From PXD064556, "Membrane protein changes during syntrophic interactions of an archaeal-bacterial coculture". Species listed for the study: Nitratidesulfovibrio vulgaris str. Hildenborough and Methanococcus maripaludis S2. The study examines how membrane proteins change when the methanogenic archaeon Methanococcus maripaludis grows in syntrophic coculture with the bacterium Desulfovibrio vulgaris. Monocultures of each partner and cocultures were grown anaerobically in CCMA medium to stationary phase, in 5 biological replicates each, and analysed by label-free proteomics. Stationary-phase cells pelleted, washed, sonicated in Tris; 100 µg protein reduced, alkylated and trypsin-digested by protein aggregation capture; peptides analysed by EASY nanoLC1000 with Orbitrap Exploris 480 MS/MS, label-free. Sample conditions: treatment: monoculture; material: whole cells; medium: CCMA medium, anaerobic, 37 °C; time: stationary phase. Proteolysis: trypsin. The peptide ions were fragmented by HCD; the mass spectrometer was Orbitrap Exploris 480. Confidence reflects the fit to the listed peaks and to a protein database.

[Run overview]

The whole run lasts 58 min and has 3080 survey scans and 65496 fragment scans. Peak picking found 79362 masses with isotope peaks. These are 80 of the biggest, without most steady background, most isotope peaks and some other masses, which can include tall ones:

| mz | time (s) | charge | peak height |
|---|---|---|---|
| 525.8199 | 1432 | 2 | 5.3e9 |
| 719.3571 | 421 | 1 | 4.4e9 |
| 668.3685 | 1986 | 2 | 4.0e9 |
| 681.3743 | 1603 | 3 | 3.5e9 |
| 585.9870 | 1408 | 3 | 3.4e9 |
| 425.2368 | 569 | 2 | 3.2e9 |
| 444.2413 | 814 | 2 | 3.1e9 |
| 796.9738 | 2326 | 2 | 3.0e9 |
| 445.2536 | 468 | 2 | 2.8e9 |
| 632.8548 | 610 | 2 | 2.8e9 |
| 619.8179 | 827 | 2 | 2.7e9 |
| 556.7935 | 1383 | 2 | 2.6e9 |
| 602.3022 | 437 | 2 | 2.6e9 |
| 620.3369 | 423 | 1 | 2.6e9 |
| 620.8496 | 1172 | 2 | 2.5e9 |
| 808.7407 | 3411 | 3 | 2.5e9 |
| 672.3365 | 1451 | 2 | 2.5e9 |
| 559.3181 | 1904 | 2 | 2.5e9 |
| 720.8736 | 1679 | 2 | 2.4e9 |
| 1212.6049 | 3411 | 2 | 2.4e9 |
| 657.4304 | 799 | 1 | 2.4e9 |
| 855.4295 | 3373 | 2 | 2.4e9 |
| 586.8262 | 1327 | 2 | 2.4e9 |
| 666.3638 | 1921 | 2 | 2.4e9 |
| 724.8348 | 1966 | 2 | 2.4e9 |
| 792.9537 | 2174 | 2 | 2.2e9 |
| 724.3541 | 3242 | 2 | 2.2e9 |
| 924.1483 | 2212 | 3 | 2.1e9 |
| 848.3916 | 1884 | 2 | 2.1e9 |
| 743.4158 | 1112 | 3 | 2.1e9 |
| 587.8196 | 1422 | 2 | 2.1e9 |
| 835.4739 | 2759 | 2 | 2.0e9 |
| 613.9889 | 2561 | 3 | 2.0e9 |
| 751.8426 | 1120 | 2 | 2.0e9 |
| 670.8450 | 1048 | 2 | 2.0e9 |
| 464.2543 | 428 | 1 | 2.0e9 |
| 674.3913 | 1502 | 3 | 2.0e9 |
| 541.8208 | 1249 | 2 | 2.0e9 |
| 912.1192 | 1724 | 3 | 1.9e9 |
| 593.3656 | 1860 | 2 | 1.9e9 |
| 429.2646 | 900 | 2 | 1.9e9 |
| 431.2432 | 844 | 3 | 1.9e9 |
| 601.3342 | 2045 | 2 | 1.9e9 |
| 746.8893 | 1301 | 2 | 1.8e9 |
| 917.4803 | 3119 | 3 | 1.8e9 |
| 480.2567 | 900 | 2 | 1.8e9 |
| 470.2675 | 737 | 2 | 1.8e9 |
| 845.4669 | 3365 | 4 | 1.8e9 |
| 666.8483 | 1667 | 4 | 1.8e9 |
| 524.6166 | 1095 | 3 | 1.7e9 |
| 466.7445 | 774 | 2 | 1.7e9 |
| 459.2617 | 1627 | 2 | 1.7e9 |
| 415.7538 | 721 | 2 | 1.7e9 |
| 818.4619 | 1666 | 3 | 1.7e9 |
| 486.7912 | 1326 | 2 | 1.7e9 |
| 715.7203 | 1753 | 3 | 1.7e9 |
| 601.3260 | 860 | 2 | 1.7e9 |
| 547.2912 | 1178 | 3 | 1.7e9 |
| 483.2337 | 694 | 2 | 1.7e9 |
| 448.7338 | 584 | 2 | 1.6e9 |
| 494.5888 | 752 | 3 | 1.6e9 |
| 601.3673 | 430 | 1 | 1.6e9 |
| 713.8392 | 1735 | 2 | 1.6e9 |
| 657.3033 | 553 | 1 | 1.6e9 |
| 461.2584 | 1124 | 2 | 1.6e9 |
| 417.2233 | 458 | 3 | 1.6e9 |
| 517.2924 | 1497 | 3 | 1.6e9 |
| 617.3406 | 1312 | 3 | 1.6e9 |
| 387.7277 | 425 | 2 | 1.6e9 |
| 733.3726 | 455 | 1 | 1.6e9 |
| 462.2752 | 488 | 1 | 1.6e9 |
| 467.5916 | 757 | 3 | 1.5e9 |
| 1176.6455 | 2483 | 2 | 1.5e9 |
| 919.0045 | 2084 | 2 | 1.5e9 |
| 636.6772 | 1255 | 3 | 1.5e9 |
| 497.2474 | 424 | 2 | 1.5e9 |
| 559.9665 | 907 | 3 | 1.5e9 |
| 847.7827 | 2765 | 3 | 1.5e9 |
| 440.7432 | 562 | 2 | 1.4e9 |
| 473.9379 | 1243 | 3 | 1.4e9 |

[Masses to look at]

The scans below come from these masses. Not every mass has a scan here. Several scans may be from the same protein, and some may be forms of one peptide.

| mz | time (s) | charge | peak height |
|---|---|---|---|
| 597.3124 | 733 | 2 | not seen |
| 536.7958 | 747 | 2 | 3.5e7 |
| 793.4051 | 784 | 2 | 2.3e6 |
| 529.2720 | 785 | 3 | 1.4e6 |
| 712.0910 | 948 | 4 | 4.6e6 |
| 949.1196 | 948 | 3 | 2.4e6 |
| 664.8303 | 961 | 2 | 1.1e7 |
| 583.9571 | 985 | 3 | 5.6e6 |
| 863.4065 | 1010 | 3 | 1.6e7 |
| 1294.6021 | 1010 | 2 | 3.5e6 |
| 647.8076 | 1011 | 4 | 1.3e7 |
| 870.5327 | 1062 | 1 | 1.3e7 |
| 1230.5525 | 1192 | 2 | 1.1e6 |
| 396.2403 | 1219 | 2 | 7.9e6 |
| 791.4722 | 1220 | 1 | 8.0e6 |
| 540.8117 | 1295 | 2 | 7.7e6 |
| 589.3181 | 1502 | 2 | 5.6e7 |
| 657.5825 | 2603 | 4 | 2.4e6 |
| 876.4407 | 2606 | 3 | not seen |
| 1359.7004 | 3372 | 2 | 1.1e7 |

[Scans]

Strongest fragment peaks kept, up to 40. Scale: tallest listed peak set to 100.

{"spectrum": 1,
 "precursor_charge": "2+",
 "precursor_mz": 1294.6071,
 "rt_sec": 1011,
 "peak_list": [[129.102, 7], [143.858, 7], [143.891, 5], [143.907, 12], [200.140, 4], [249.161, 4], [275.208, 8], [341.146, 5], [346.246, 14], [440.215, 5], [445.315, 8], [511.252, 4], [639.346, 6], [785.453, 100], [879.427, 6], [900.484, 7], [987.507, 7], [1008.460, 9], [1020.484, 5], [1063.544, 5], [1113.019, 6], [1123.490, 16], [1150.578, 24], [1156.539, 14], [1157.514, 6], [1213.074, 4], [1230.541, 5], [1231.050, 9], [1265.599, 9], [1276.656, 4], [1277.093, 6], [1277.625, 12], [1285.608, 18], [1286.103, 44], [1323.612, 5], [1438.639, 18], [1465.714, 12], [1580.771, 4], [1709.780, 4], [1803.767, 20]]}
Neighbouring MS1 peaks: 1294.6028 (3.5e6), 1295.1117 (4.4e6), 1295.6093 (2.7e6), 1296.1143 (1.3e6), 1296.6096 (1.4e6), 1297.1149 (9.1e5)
Interpreted peaks: y2 at 275.208, y3 at 346.246, y4 at 445.315, y7 at 785.453, y8 at 900.484, y9 at 987.507, y10 at 1150.578, y11 at 1265.599, y13 at 1465.714, y14 at 1580.771, y15 at 1709.780, y20²⁺ at 1113.019, y21²⁺ at 1156.539, y22²⁺ at 1213.074, b8 at 879.427, b9 at 1008.460, b10 at 1123.490, b12 at 1323.612, b13 at 1438.639, b16 at 1803.767, b21²⁺ at 1157.514, y1-H2O at 129.102, a2 at 249.161, prec-H2O²⁺ at 1285.608, prec-NH3²⁺ at 1286.103, internal-AK at 200.140, internal-PNE at 341.146, internal-PNEV at 440.215, internal-PNEVA at 511.252, internal-PNEVAK at 639.346
Putative IDs:
1) YLSGENSKEDSLDYSDPNEVAKK [99%]

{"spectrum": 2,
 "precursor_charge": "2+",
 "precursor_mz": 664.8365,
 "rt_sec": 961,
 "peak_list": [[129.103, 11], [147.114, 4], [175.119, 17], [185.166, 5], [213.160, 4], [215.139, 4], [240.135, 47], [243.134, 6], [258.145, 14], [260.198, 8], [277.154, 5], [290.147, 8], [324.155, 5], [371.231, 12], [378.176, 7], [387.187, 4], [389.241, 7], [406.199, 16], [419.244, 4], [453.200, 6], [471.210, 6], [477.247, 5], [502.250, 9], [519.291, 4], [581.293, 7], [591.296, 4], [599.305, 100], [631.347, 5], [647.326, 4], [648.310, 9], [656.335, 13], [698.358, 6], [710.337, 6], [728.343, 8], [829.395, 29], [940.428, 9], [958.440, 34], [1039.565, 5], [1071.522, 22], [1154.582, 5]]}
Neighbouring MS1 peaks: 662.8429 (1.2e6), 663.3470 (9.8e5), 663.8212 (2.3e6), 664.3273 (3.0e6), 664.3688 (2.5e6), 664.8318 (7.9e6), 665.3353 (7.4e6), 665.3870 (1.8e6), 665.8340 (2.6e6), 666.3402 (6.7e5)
Interpreted peaks: y1 at 147.114, y4 at 502.250, y5 at 599.305, y6 at 728.343, y7 at 829.395, y8 at 958.440, y9 at 1071.522, b3 at 258.145, b4 at 371.231, y1-H2O at 129.103, y3-H2O at 387.187, y5-H2O at 581.293, y6-H2O at 710.337, y7-H2O²⁺ at 406.199, y8-H2O at 940.428, y8-NH3²⁺ at 471.210, b3-H2O at 240.135, internal-VL-CO at 185.166, internal-VL at 213.160, internal-LE-CO at 215.139, internal-LE at 243.134, internal-EPP at 324.155, internal-EPPE at 453.200
Putative IDs:
1) GTVLETEPPEEK [99%]

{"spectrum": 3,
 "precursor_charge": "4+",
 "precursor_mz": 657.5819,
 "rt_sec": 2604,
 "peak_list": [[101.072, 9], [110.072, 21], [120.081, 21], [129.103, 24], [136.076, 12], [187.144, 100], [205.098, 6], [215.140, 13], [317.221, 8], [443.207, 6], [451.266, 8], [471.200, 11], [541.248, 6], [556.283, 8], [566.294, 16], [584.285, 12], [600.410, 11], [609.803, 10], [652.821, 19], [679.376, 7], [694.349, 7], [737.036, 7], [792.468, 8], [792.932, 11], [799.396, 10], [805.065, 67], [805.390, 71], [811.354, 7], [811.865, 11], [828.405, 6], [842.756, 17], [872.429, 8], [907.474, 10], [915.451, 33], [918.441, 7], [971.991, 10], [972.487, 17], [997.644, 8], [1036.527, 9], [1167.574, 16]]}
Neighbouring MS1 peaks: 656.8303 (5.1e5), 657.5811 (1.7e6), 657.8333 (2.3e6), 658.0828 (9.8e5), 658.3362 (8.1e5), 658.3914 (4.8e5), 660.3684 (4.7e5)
Interpreted peaks: y3 at 451.266, y4 at 566.294, y5 at 679.376, y6 at 792.468, y7 at 907.474, y8 at 1036.527, y9 at 1167.574, y9²⁺ at 584.285, y10²⁺ at 652.821, y13²⁺ at 828.405, y15²⁺ at 915.451, y16²⁺ at 971.991, y18³⁺ at 737.036, y20³⁺ at 805.065, y21³⁺ at 842.756, b2 at 215.140, b9 at 972.487, b16²⁺ at 918.441, a2 at 187.144, internal-GF at 205.098, internal-GFEH at 471.200, immonium H at 110.072, immonium F at 120.081, immonium Y at 136.076
Putative IDs:
1) TLGFEHISSLTHHMEDILDYIR [99%]

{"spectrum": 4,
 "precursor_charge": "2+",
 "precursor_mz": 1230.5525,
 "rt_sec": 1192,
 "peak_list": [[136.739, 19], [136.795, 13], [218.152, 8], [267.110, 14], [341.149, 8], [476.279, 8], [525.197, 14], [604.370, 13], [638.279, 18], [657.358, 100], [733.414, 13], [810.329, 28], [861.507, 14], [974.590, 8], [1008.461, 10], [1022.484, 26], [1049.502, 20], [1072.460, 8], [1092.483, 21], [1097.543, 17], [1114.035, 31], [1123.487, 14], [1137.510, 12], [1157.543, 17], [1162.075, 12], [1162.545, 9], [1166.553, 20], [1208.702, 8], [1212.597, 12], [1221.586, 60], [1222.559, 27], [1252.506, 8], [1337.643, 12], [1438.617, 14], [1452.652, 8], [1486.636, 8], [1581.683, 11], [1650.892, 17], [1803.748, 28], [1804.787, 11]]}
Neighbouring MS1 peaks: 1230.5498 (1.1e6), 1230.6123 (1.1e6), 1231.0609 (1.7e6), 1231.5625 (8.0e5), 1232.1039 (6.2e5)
Relative to scan 1, this peptide measures about 128.11 Da lighter. Shared peaks include that scan's b9, b10, b13 and b16. Moved by the same mass: scan 1's y7 to 657.358 (y6 here), y10 to 1022.484 (y9 here), y11 to 1137.510 (y10 here), y14 to 1452.652 (y13 here), y15 to 1581.683 (y14 here).
Interpreted peaks: y2 at 218.152, y6 at 657.358, y9 at 1022.484, y10 at 1137.510, y12 at 1337.643, y13 at 1452.652, y14 at 1581.683, y20²⁺ at 1092.483, b9 at 1008.461, b10 at 1123.487, b13 at 1438.617, b16 at 1803.748, b19²⁺ at 1072.460, internal-PNE at 341.149
Putative IDs:
1) YLSGENSKEDSLDYSDPNEVAK [90%]
Probably mixed in: HEEELGDANQEYALKEKIESK (2+), giving b2 at 267.110, b4 at 525.197, y5 at 604.370, b5 at 638.279, y6 at 733.414, b7 at 810.329, y7 at 861.507, y8 at 974.590, b11 at 1252.506

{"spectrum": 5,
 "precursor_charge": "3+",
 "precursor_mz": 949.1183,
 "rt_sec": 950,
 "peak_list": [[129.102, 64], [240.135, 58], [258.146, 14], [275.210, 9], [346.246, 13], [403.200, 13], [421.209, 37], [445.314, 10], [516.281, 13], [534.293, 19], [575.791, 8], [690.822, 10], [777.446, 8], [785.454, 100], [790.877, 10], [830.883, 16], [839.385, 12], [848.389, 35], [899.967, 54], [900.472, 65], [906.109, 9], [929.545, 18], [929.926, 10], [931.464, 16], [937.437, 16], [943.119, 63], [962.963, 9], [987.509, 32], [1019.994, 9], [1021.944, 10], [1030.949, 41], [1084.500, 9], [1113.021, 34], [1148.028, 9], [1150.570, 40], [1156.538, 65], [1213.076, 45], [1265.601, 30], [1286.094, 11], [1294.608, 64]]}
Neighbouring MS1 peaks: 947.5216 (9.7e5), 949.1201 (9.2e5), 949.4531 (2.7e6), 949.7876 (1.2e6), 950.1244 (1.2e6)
Against scan 1, this peptide measures about 257.13 Da heavier. Shared peaks include scan 1's y4, y7, y8, y9, y10, y20²⁺, y21²⁺ and y22²⁺. Moved by the same mass, divided by the ion's charge: that scan's b9 to 1265.601 (b11 here), b21²⁺ to 1286.094 (b23²⁺ here).
Interpreted peaks: y2 at 275.210, y3 at 346.246, y4 at 445.314, y7 at 785.454, y8 at 900.472, y9 at 987.509, y10 at 1150.570, y10²⁺ at 575.791, y17²⁺ at 962.963, y18²⁺ at 1019.994, y19²⁺ at 1084.500, y20²⁺ at 1113.021, y21²⁺ at 1156.538, y22²⁺ at 1213.076, y23²⁺ at 1294.608, y24³⁺ at 906.109, b2 at 258.146, b3 at 421.209, b4 at 534.293, b11 at 1265.601, b12²⁺ at 690.822, b14²⁺ at 790.877, b15²⁺ at 848.389, b16²⁺ at 929.926, b18²⁺ at 1030.949, b23²⁺ at 1286.094, y1-H2O at 129.102, y21-NH3²⁺ at 1148.028, b2-H2O at 240.135, b3-H2O at 403.200, b4-H2O at 516.281, b15-H2O²⁺ at 839.385, b18-H2O²⁺ at 1021.944, prec-H2O³⁺ at 943.119
Putative IDs:
1) EKYLSGENSKEDSLDYSDPNEVAKK [99%]

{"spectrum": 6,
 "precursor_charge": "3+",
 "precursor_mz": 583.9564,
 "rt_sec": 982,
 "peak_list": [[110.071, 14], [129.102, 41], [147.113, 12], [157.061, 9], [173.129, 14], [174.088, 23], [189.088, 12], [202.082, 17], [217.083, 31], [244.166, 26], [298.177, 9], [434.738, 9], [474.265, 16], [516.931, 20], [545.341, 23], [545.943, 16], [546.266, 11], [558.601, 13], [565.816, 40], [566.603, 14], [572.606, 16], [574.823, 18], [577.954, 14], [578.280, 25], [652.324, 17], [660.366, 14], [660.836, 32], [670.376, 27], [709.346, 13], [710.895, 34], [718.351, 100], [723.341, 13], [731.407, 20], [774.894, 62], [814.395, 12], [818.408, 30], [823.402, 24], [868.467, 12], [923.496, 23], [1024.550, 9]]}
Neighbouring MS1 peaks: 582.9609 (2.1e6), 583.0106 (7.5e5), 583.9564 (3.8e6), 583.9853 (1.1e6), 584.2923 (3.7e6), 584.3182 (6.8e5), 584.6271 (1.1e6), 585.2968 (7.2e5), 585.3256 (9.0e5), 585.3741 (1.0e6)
Interpreted peaks: y1 at 147.113, y4 at 545.341, y5 at 660.366, y11²⁺ at 660.836, y12²⁺ at 718.351, y13²⁺ at 774.894, y13³⁺ at 516.931, y14²⁺ at 818.408, y14³⁺ at 545.943, b2 at 202.082, y1-H2O at 129.102, y11-NH3²⁺ at 652.324, y12-H2O²⁺ at 709.346, a2 at 174.088, prec-H2O³⁺ at 577.954, prec-NH3³⁺ at 578.280, immonium H at 110.071
Putative IDs:
1) NSLDHGIEHSDERIK [99%]

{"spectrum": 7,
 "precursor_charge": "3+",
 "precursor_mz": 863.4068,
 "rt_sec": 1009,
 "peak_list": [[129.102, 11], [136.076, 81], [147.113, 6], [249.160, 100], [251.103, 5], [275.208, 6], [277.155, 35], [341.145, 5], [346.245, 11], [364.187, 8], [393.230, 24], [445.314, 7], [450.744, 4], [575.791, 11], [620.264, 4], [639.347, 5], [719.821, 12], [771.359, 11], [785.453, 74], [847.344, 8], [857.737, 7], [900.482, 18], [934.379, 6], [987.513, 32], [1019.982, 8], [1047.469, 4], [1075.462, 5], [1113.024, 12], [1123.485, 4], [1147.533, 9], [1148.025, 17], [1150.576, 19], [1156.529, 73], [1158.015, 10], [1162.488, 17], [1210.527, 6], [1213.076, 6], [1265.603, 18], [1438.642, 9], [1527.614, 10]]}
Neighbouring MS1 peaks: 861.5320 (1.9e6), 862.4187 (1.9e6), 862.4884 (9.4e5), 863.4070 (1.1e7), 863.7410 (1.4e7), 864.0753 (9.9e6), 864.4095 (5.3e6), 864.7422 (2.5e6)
Same neutral mass as scan 1, in a different charge state and at about the same time. Recurring here: scan 1's y7, y8, y9, y10, y11, y20²⁺, y21²⁺ and y22²⁺.
Interpreted peaks: y1 at 147.113, y2 at 275.208, y3 at 346.245, y4 at 445.314, y7 at 785.453, y7²⁺ at 393.230, y8 at 900.482, y8²⁺ at 450.744, y9 at 987.513, y10 at 1150.576, y10²⁺ at 575.791, y11 at 1265.603, y18²⁺ at 1019.982, y20²⁺ at 1113.024, y21²⁺ at 1156.529, y21³⁺ at 771.359, y22²⁺ at 1213.076, b2 at 277.155, b3 at 364.187, b10 at 1123.485, b11 at 1210.527, b13 at 1438.642, b13²⁺ at 719.821, y1-H2O at 129.102, y21-H2O²⁺ at 1147.533, y21-NH3²⁺ at 1148.025, a2 at 249.160, prec-NH3³⁺ at 857.737, internal-YS at 251.103, internal-PNE at 341.145, internal-PNEVAK at 639.347, immonium Y at 136.076
Putative IDs:
1) YLSGENSKEDSLDYSDPNEVAKK [99%]

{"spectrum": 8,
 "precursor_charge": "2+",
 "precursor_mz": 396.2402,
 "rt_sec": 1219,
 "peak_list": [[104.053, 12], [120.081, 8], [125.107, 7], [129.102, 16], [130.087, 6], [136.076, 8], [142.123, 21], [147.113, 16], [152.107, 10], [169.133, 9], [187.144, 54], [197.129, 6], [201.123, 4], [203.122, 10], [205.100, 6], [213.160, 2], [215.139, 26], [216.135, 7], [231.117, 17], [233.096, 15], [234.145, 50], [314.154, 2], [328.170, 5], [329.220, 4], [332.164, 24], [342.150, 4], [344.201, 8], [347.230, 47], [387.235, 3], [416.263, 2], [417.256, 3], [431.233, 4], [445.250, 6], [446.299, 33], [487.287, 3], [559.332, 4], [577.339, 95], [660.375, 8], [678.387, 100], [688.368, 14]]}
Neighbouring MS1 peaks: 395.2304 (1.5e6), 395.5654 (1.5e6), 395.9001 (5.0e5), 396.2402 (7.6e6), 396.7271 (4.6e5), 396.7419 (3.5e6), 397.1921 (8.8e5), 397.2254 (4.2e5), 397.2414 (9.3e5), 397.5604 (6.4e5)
Interpreted peaks: y1 at 147.113, y2 at 234.145, y3 at 347.230, y4 at 446.299, y5 at 577.339, y6 at 678.387, b2 at 215.139, b4 at 445.250, y1-H2O at 129.102, y1-NH3 at 130.087, y2-H2O at 216.135, y3-H2O at 329.220, y5-H2O at 559.332, y6-H2O at 660.375, b2-H2O at 197.129, b3-H2O at 328.170, a2 at 187.144, a4 at 417.256, prec-H2O²⁺ at 387.235, internal-LS at 201.123, internal-MV-CO at 203.122, internal-TM-CO at 205.100, internal-VL at 213.160, internal-MV at 231.117, internal-TM at 233.096, internal-TMV-H2O at 314.154, internal-TMV at 332.164, internal-MVL at 344.201, internal-MVLS at 431.233, immonium M at 104.053
Putative IDs:
1) LTMVLSK [99%]

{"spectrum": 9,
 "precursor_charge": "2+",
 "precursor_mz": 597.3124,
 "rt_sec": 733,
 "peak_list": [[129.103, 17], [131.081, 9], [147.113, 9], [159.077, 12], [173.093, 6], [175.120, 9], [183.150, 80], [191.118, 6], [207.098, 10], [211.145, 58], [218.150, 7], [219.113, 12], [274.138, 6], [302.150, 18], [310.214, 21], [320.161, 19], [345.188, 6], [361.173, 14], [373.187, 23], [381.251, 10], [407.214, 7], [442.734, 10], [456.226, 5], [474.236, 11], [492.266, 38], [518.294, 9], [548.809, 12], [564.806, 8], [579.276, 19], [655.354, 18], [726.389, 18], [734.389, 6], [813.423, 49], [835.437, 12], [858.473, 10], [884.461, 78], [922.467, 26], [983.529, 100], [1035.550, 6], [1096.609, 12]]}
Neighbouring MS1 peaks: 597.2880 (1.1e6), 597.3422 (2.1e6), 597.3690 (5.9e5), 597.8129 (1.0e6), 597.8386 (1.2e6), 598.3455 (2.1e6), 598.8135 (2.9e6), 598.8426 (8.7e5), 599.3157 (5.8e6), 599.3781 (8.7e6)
Interpreted peaks: y1 at 147.113, y2 at 218.150, y6 at 734.389, y7 at 835.437, y8 at 922.467, y9 at 1035.550, b2 at 159.077, y1-H2O at 129.103, y8-CH4SO at 858.473, a2 at 131.081
Putative IDs:
1) SALSTM[Oxidation]QQIAK [90%]

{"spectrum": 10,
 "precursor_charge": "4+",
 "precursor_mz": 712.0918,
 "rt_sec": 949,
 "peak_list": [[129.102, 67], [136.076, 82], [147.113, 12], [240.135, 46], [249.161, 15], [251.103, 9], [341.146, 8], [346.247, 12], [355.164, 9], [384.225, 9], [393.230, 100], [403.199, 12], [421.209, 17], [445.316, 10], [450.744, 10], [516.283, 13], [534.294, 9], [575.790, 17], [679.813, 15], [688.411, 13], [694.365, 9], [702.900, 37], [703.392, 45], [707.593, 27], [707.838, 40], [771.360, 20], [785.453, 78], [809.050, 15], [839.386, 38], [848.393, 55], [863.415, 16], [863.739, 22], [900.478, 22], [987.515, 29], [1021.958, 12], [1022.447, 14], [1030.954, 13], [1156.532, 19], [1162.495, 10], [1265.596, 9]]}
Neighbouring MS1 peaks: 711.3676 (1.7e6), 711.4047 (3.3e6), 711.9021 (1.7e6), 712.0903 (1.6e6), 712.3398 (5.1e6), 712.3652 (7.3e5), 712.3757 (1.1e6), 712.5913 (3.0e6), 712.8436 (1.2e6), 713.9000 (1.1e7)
Same neutral mass as scan 5, at another charge and at about the same time. Recurring here: that scan's b18²⁺, y3, y4, y7, y8, y9, y10²⁺ and y21²⁺.
Interpreted peaks: y1 at 147.113, y3 at 346.247, y4 at 445.316, y7 at 785.453, y7²⁺ at 393.230, y8 at 900.478, y8²⁺ at 450.744, y9 at 987.515, y10²⁺ at 575.790, y21²⁺ at 1156.532, y21³⁺ at 771.360, y22³⁺ at 809.050, y23³⁺ at 863.415, b3 at 421.209, b4 at 534.294, b11 at 1265.596, b15²⁺ at 848.393, b18²⁺ at 1030.954, y1-H2O at 129.102, y7-H2O²⁺ at 384.225, b2-H2O at 240.135, b3-H2O at 403.199, b4-H2O at 516.283, b15-H2O²⁺ at 839.386, b18-H2O²⁺ at 1021.958, b18-NH3²⁺ at 1022.447, prec-H2O⁴⁺ at 707.593, prec-NH3⁴⁺ at 707.838, internal-YS at 251.103, internal-PNE at 341.146, immonium Y at 136.076
Putative IDs:
1) EKYLSGENSKEDSLDYSDPNEVAKK [99%]

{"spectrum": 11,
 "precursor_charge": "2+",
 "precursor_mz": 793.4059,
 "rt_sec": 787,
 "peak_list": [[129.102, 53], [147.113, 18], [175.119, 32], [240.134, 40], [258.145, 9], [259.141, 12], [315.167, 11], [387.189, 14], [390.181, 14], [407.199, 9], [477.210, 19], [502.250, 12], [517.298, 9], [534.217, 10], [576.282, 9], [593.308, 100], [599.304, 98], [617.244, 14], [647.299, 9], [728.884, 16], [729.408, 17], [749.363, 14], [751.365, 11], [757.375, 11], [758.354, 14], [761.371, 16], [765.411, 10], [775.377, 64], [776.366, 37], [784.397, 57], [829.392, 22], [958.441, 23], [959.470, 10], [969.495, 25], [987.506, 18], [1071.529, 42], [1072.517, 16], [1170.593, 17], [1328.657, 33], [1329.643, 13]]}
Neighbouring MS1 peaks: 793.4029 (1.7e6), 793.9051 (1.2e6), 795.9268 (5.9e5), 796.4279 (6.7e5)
Compared with scan 2, this peptide measures about 257.14 Da heavier. Shared peaks include that scan's y1, y4, y5, y7, y8 and y9.
Interpreted peaks: y1 at 147.113, y4 at 502.250, y5 at 599.304, y7 at 829.392, y8 at 958.441, y9 at 1071.529, y10 at 1170.593, y12 at 1328.657, y13²⁺ at 728.884, b2 at 258.145, b3 at 315.167, b9 at 987.506, y1-H2O at 129.102, y3-H2O at 387.189, b2-H2O at 240.134, b9-H2O at 969.495, prec-H2O²⁺ at 784.397
Putative IDs:
1) EKGTVLETEPPEEK [99%]

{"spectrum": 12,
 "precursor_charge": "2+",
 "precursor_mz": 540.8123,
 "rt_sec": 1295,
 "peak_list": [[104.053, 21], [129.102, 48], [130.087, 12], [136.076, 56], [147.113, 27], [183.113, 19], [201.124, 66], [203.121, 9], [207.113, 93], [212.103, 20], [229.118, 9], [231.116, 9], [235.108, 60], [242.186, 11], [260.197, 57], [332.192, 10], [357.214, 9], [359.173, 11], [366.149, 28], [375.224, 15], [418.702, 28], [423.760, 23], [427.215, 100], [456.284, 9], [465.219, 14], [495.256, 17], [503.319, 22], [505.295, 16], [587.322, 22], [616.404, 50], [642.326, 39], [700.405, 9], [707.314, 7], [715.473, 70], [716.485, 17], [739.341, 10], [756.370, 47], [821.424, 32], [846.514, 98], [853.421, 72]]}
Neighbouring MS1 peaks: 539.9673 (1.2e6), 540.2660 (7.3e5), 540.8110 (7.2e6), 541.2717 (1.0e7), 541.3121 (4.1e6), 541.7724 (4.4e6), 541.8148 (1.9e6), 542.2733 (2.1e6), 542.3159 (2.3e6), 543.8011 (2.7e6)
Interpreted peaks: y1 at 147.113, y2 at 260.197, y3 at 375.224, y4 at 503.319, y5 at 616.404, y6 at 715.473, y7 at 846.514, y7²⁺ at 423.760, y8²⁺ at 505.295, b2 at 235.108, b3 at 366.149, b4 at 465.219, b7 at 821.424, y1-H2O at 129.102, y1-NH3 at 130.087, y2-H2O at 242.186, y3-H2O at 357.214, a2 at 207.113, internal-MV-CO at 203.121, internal-MV at 231.116, internal-VIKD at 456.284, immonium M at 104.053, immonium Y at 136.076
Putative IDs:
1) AYMVIKDLK [50%]
2) AYMVLKDLK [50%]
The sequence fits with Ile and with Leu.
Probably mixed in: EVPNFYNAK (2+), giving b2 at 229.118, y3 at 332.192, y4 at 495.256, y5 at 642.326, y6 at 756.370, y7 at 853.421

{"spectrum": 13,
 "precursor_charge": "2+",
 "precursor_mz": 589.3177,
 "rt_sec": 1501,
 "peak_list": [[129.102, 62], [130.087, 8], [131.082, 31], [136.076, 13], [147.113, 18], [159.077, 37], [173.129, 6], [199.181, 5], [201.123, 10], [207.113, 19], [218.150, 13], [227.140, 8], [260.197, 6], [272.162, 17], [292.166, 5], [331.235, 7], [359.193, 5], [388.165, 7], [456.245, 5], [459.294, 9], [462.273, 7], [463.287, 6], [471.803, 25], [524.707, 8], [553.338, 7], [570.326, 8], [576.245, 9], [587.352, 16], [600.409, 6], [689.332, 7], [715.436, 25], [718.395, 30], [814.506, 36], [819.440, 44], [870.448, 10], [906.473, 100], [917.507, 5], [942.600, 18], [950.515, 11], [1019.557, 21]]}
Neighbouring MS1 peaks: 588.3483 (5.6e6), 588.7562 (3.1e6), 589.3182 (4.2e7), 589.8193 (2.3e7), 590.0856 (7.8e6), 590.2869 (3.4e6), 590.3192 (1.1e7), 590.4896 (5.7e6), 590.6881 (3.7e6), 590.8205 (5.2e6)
Relative to scan 9, the neutral mass is about 15.99 Da lighter. Recurring here: scan 9's b2, y1 and y2. Moved by the same mass: scan 9's y6 to 718.395, y7 to 819.440, y8 to 906.473, y9 to 1019.557.
Interpreted peaks: y1 at 147.113, y2 at 218.150, y3 at 331.235, y4 at 459.294, y5 at 587.352, y6 at 718.395, y7 at 819.440, y8 at 906.473, y9 at 1019.557, b2 at 159.077, b3 at 272.162, b4 at 359.193, y1-H2O at 129.102, y1-NH3 at 130.087, y2-NH3 at 201.123, y5-NH3 at 570.326, a2 at 131.082, internal-MQQ at 388.165
Putative IDs:
1) SALSTMQQIAK [99%]

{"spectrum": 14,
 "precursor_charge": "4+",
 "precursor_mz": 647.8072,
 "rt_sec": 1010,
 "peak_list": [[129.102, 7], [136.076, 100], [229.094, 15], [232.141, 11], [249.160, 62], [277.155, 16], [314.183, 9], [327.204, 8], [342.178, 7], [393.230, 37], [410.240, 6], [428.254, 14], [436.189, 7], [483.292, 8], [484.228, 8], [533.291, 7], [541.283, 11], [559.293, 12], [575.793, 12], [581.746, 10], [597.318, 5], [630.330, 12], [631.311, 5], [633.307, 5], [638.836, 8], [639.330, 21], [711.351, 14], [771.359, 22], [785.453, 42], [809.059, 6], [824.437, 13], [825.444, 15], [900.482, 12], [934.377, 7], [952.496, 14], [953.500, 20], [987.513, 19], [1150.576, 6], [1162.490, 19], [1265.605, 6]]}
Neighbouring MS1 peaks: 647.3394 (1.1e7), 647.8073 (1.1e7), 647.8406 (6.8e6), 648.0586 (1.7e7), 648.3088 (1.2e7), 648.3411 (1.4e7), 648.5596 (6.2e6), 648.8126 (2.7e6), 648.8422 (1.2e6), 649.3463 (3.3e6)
Same neutral mass as scan 1, in a different charge state and at about the same time. Recurring here: that scan's y7, y8, y9, y10 and y11.
Interpreted peaks: y7 at 785.453, y7²⁺ at 393.230, y8 at 900.482, y9 at 987.513, y10 at 1150.576, y10²⁺ at 575.793, y11 at 1265.605, y11²⁺ at 633.307, y21³⁺ at 771.359, y22³⁺ at 809.059, b2 at 277.155, y1-H2O at 129.102, a2 at 249.160, internal-EVAK at 428.254, immonium Y at 136.076
Putative IDs:
1) YLSGENSKEDSLDYSDPNEVAKK [90%]
Probably mixed in: GGNIQLNLHDGR (2+), giving b3 at 229.094, y2 at 232.141, b4 at 342.178, y4 at 484.228, y6 at 711.351, y7 at 824.437, y8 at 952.496

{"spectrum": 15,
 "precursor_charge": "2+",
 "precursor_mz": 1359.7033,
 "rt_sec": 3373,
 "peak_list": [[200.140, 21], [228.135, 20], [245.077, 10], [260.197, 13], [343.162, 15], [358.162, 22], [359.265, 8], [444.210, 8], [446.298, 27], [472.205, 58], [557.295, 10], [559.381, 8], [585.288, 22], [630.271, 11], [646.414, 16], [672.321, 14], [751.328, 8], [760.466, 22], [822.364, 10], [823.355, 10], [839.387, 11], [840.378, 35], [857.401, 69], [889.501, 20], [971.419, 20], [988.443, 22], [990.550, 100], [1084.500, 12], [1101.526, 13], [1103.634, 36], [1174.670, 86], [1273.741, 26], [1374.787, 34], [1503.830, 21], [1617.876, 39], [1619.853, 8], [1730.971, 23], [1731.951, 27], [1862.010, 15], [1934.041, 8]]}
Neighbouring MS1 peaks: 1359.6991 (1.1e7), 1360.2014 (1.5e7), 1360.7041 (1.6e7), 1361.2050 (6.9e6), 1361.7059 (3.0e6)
Interpreted peaks: y2 at 260.197, y3 at 359.265, y4 at 446.298, y5 at 559.381, y6 at 646.414, y8 at 889.501, y9 at 990.550, y10 at 1103.634, y11 at 1174.670, y12 at 1273.741, y13 at 1374.787, y14 at 1503.830, y15 at 1617.876, y16 at 1730.971, y17 at 1862.010, b2 at 228.135, b3 at 343.162, b4 at 472.205, b5 at 585.288, b6 at 672.321, b8 at 857.401, b9 at 988.443, b10 at 1101.526, b8-H2O at 839.387, b8-NH3 at 840.378, b9-NH3 at 971.419, b10-NH3 at 1084.500, a2 at 200.140, a4 at 444.210, a5 at 557.295, internal-DE at 245.077, internal-IDE at 358.162
Putative IDs:
1) NIDELSNAMLNETVAITENSLSVLK [99%]

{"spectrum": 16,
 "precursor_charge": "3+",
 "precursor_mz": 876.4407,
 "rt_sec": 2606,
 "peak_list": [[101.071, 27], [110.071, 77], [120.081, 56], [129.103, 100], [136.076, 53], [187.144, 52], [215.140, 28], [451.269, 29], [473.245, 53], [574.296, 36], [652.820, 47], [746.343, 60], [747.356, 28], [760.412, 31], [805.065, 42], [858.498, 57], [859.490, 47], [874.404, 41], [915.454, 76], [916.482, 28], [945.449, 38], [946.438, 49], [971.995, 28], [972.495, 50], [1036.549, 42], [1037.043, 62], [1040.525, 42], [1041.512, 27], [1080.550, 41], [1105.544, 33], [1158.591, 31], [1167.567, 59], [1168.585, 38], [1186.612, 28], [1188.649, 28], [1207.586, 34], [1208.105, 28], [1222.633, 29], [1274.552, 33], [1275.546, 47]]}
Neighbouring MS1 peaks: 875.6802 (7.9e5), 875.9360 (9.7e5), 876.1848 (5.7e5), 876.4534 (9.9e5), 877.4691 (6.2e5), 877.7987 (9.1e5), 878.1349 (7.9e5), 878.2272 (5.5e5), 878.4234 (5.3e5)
The same neutral mass as scan 3, in a different charge state and at about the same time. Shared peaks include scan 3's b9, y3, y8, y9, y10²⁺, y15²⁺, y16²⁺ and y20³⁺.
Interpreted peaks: y3 at 451.269, y8 at 1036.549, y9 at 1167.567, y10²⁺ at 652.820, y15²⁺ at 915.454, y16²⁺ at 971.995, y17²⁺ at 1040.525, y20³⁺ at 805.065, b2 at 215.140, b9 at 972.495, b11 at 1186.612, b11-H2O at 1168.585, a2 at 187.144, immonium H at 110.071, immonium F at 120.081, immonium Y at 136.076
Putative IDs:
1) TLGFEHISSLTHHMEDILDYIR [90%]
Probably mixed in: RGEIFGVVGPTGSGKSNLISDIEQLAQGDTPSNR (4+), giving y5 at 574.296, y7 at 746.343, y8 at 874.404, y9 at 945.449

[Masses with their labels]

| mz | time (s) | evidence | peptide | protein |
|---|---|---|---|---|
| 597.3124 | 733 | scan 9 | SALSTM[Oxidation]QQIAK | cheA |
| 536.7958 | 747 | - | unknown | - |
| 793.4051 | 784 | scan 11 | EKGTVLETEPPEEK | cheA |
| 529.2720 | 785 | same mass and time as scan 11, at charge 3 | EKGTVLETEPPEEK | cheA |
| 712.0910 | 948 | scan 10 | EKYLSGENSKEDSLDYSDPNEVAKK | cheA |
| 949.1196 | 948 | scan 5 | EKYLSGENSKEDSLDYSDPNEVAKK | cheA |
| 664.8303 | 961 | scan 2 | GTVLETEPPEEK | cheA |
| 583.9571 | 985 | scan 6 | NSLDHGIEHSDERIK | a variant or close relative of cheA |
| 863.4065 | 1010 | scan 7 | YLSGENSKEDSLDYSDPNEVAKK | cheA |
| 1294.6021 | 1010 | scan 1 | YLSGENSKEDSLDYSDPNEVAKK | cheA |
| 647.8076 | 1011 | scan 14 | YLSGENSKEDSLDYSDPNEVAKK | cheA |
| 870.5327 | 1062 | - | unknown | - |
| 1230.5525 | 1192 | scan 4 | YLSGENSKEDSLDYSDPNEVAK | cheA |
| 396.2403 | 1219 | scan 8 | LTMVLSK | cheA |
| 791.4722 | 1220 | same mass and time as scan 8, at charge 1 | LTMVLSK | cheA |
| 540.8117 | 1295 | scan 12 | AYMVIKDLK (I or L uncertain) | cheA |
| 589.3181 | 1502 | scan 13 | SALSTMQQIAK | cheA |
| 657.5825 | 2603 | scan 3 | TLGFEHISSLTHHMEDILDYIR | cheA |
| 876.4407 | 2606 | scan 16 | TLGFEHISSLTHHMEDILDYIR | cheA |
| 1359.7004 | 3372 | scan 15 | NIDELSNAMLNETVAITENSLSVLK | cheA |

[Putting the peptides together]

- Scans 1, 2, 3, 4, 5, 6, 7, 8, 9, 10, 11, 12, 13, 14, 15 and 16: 11 peptides of Chemotaxis protein CheA (cheA, Q6LYR1) or of its close relatives.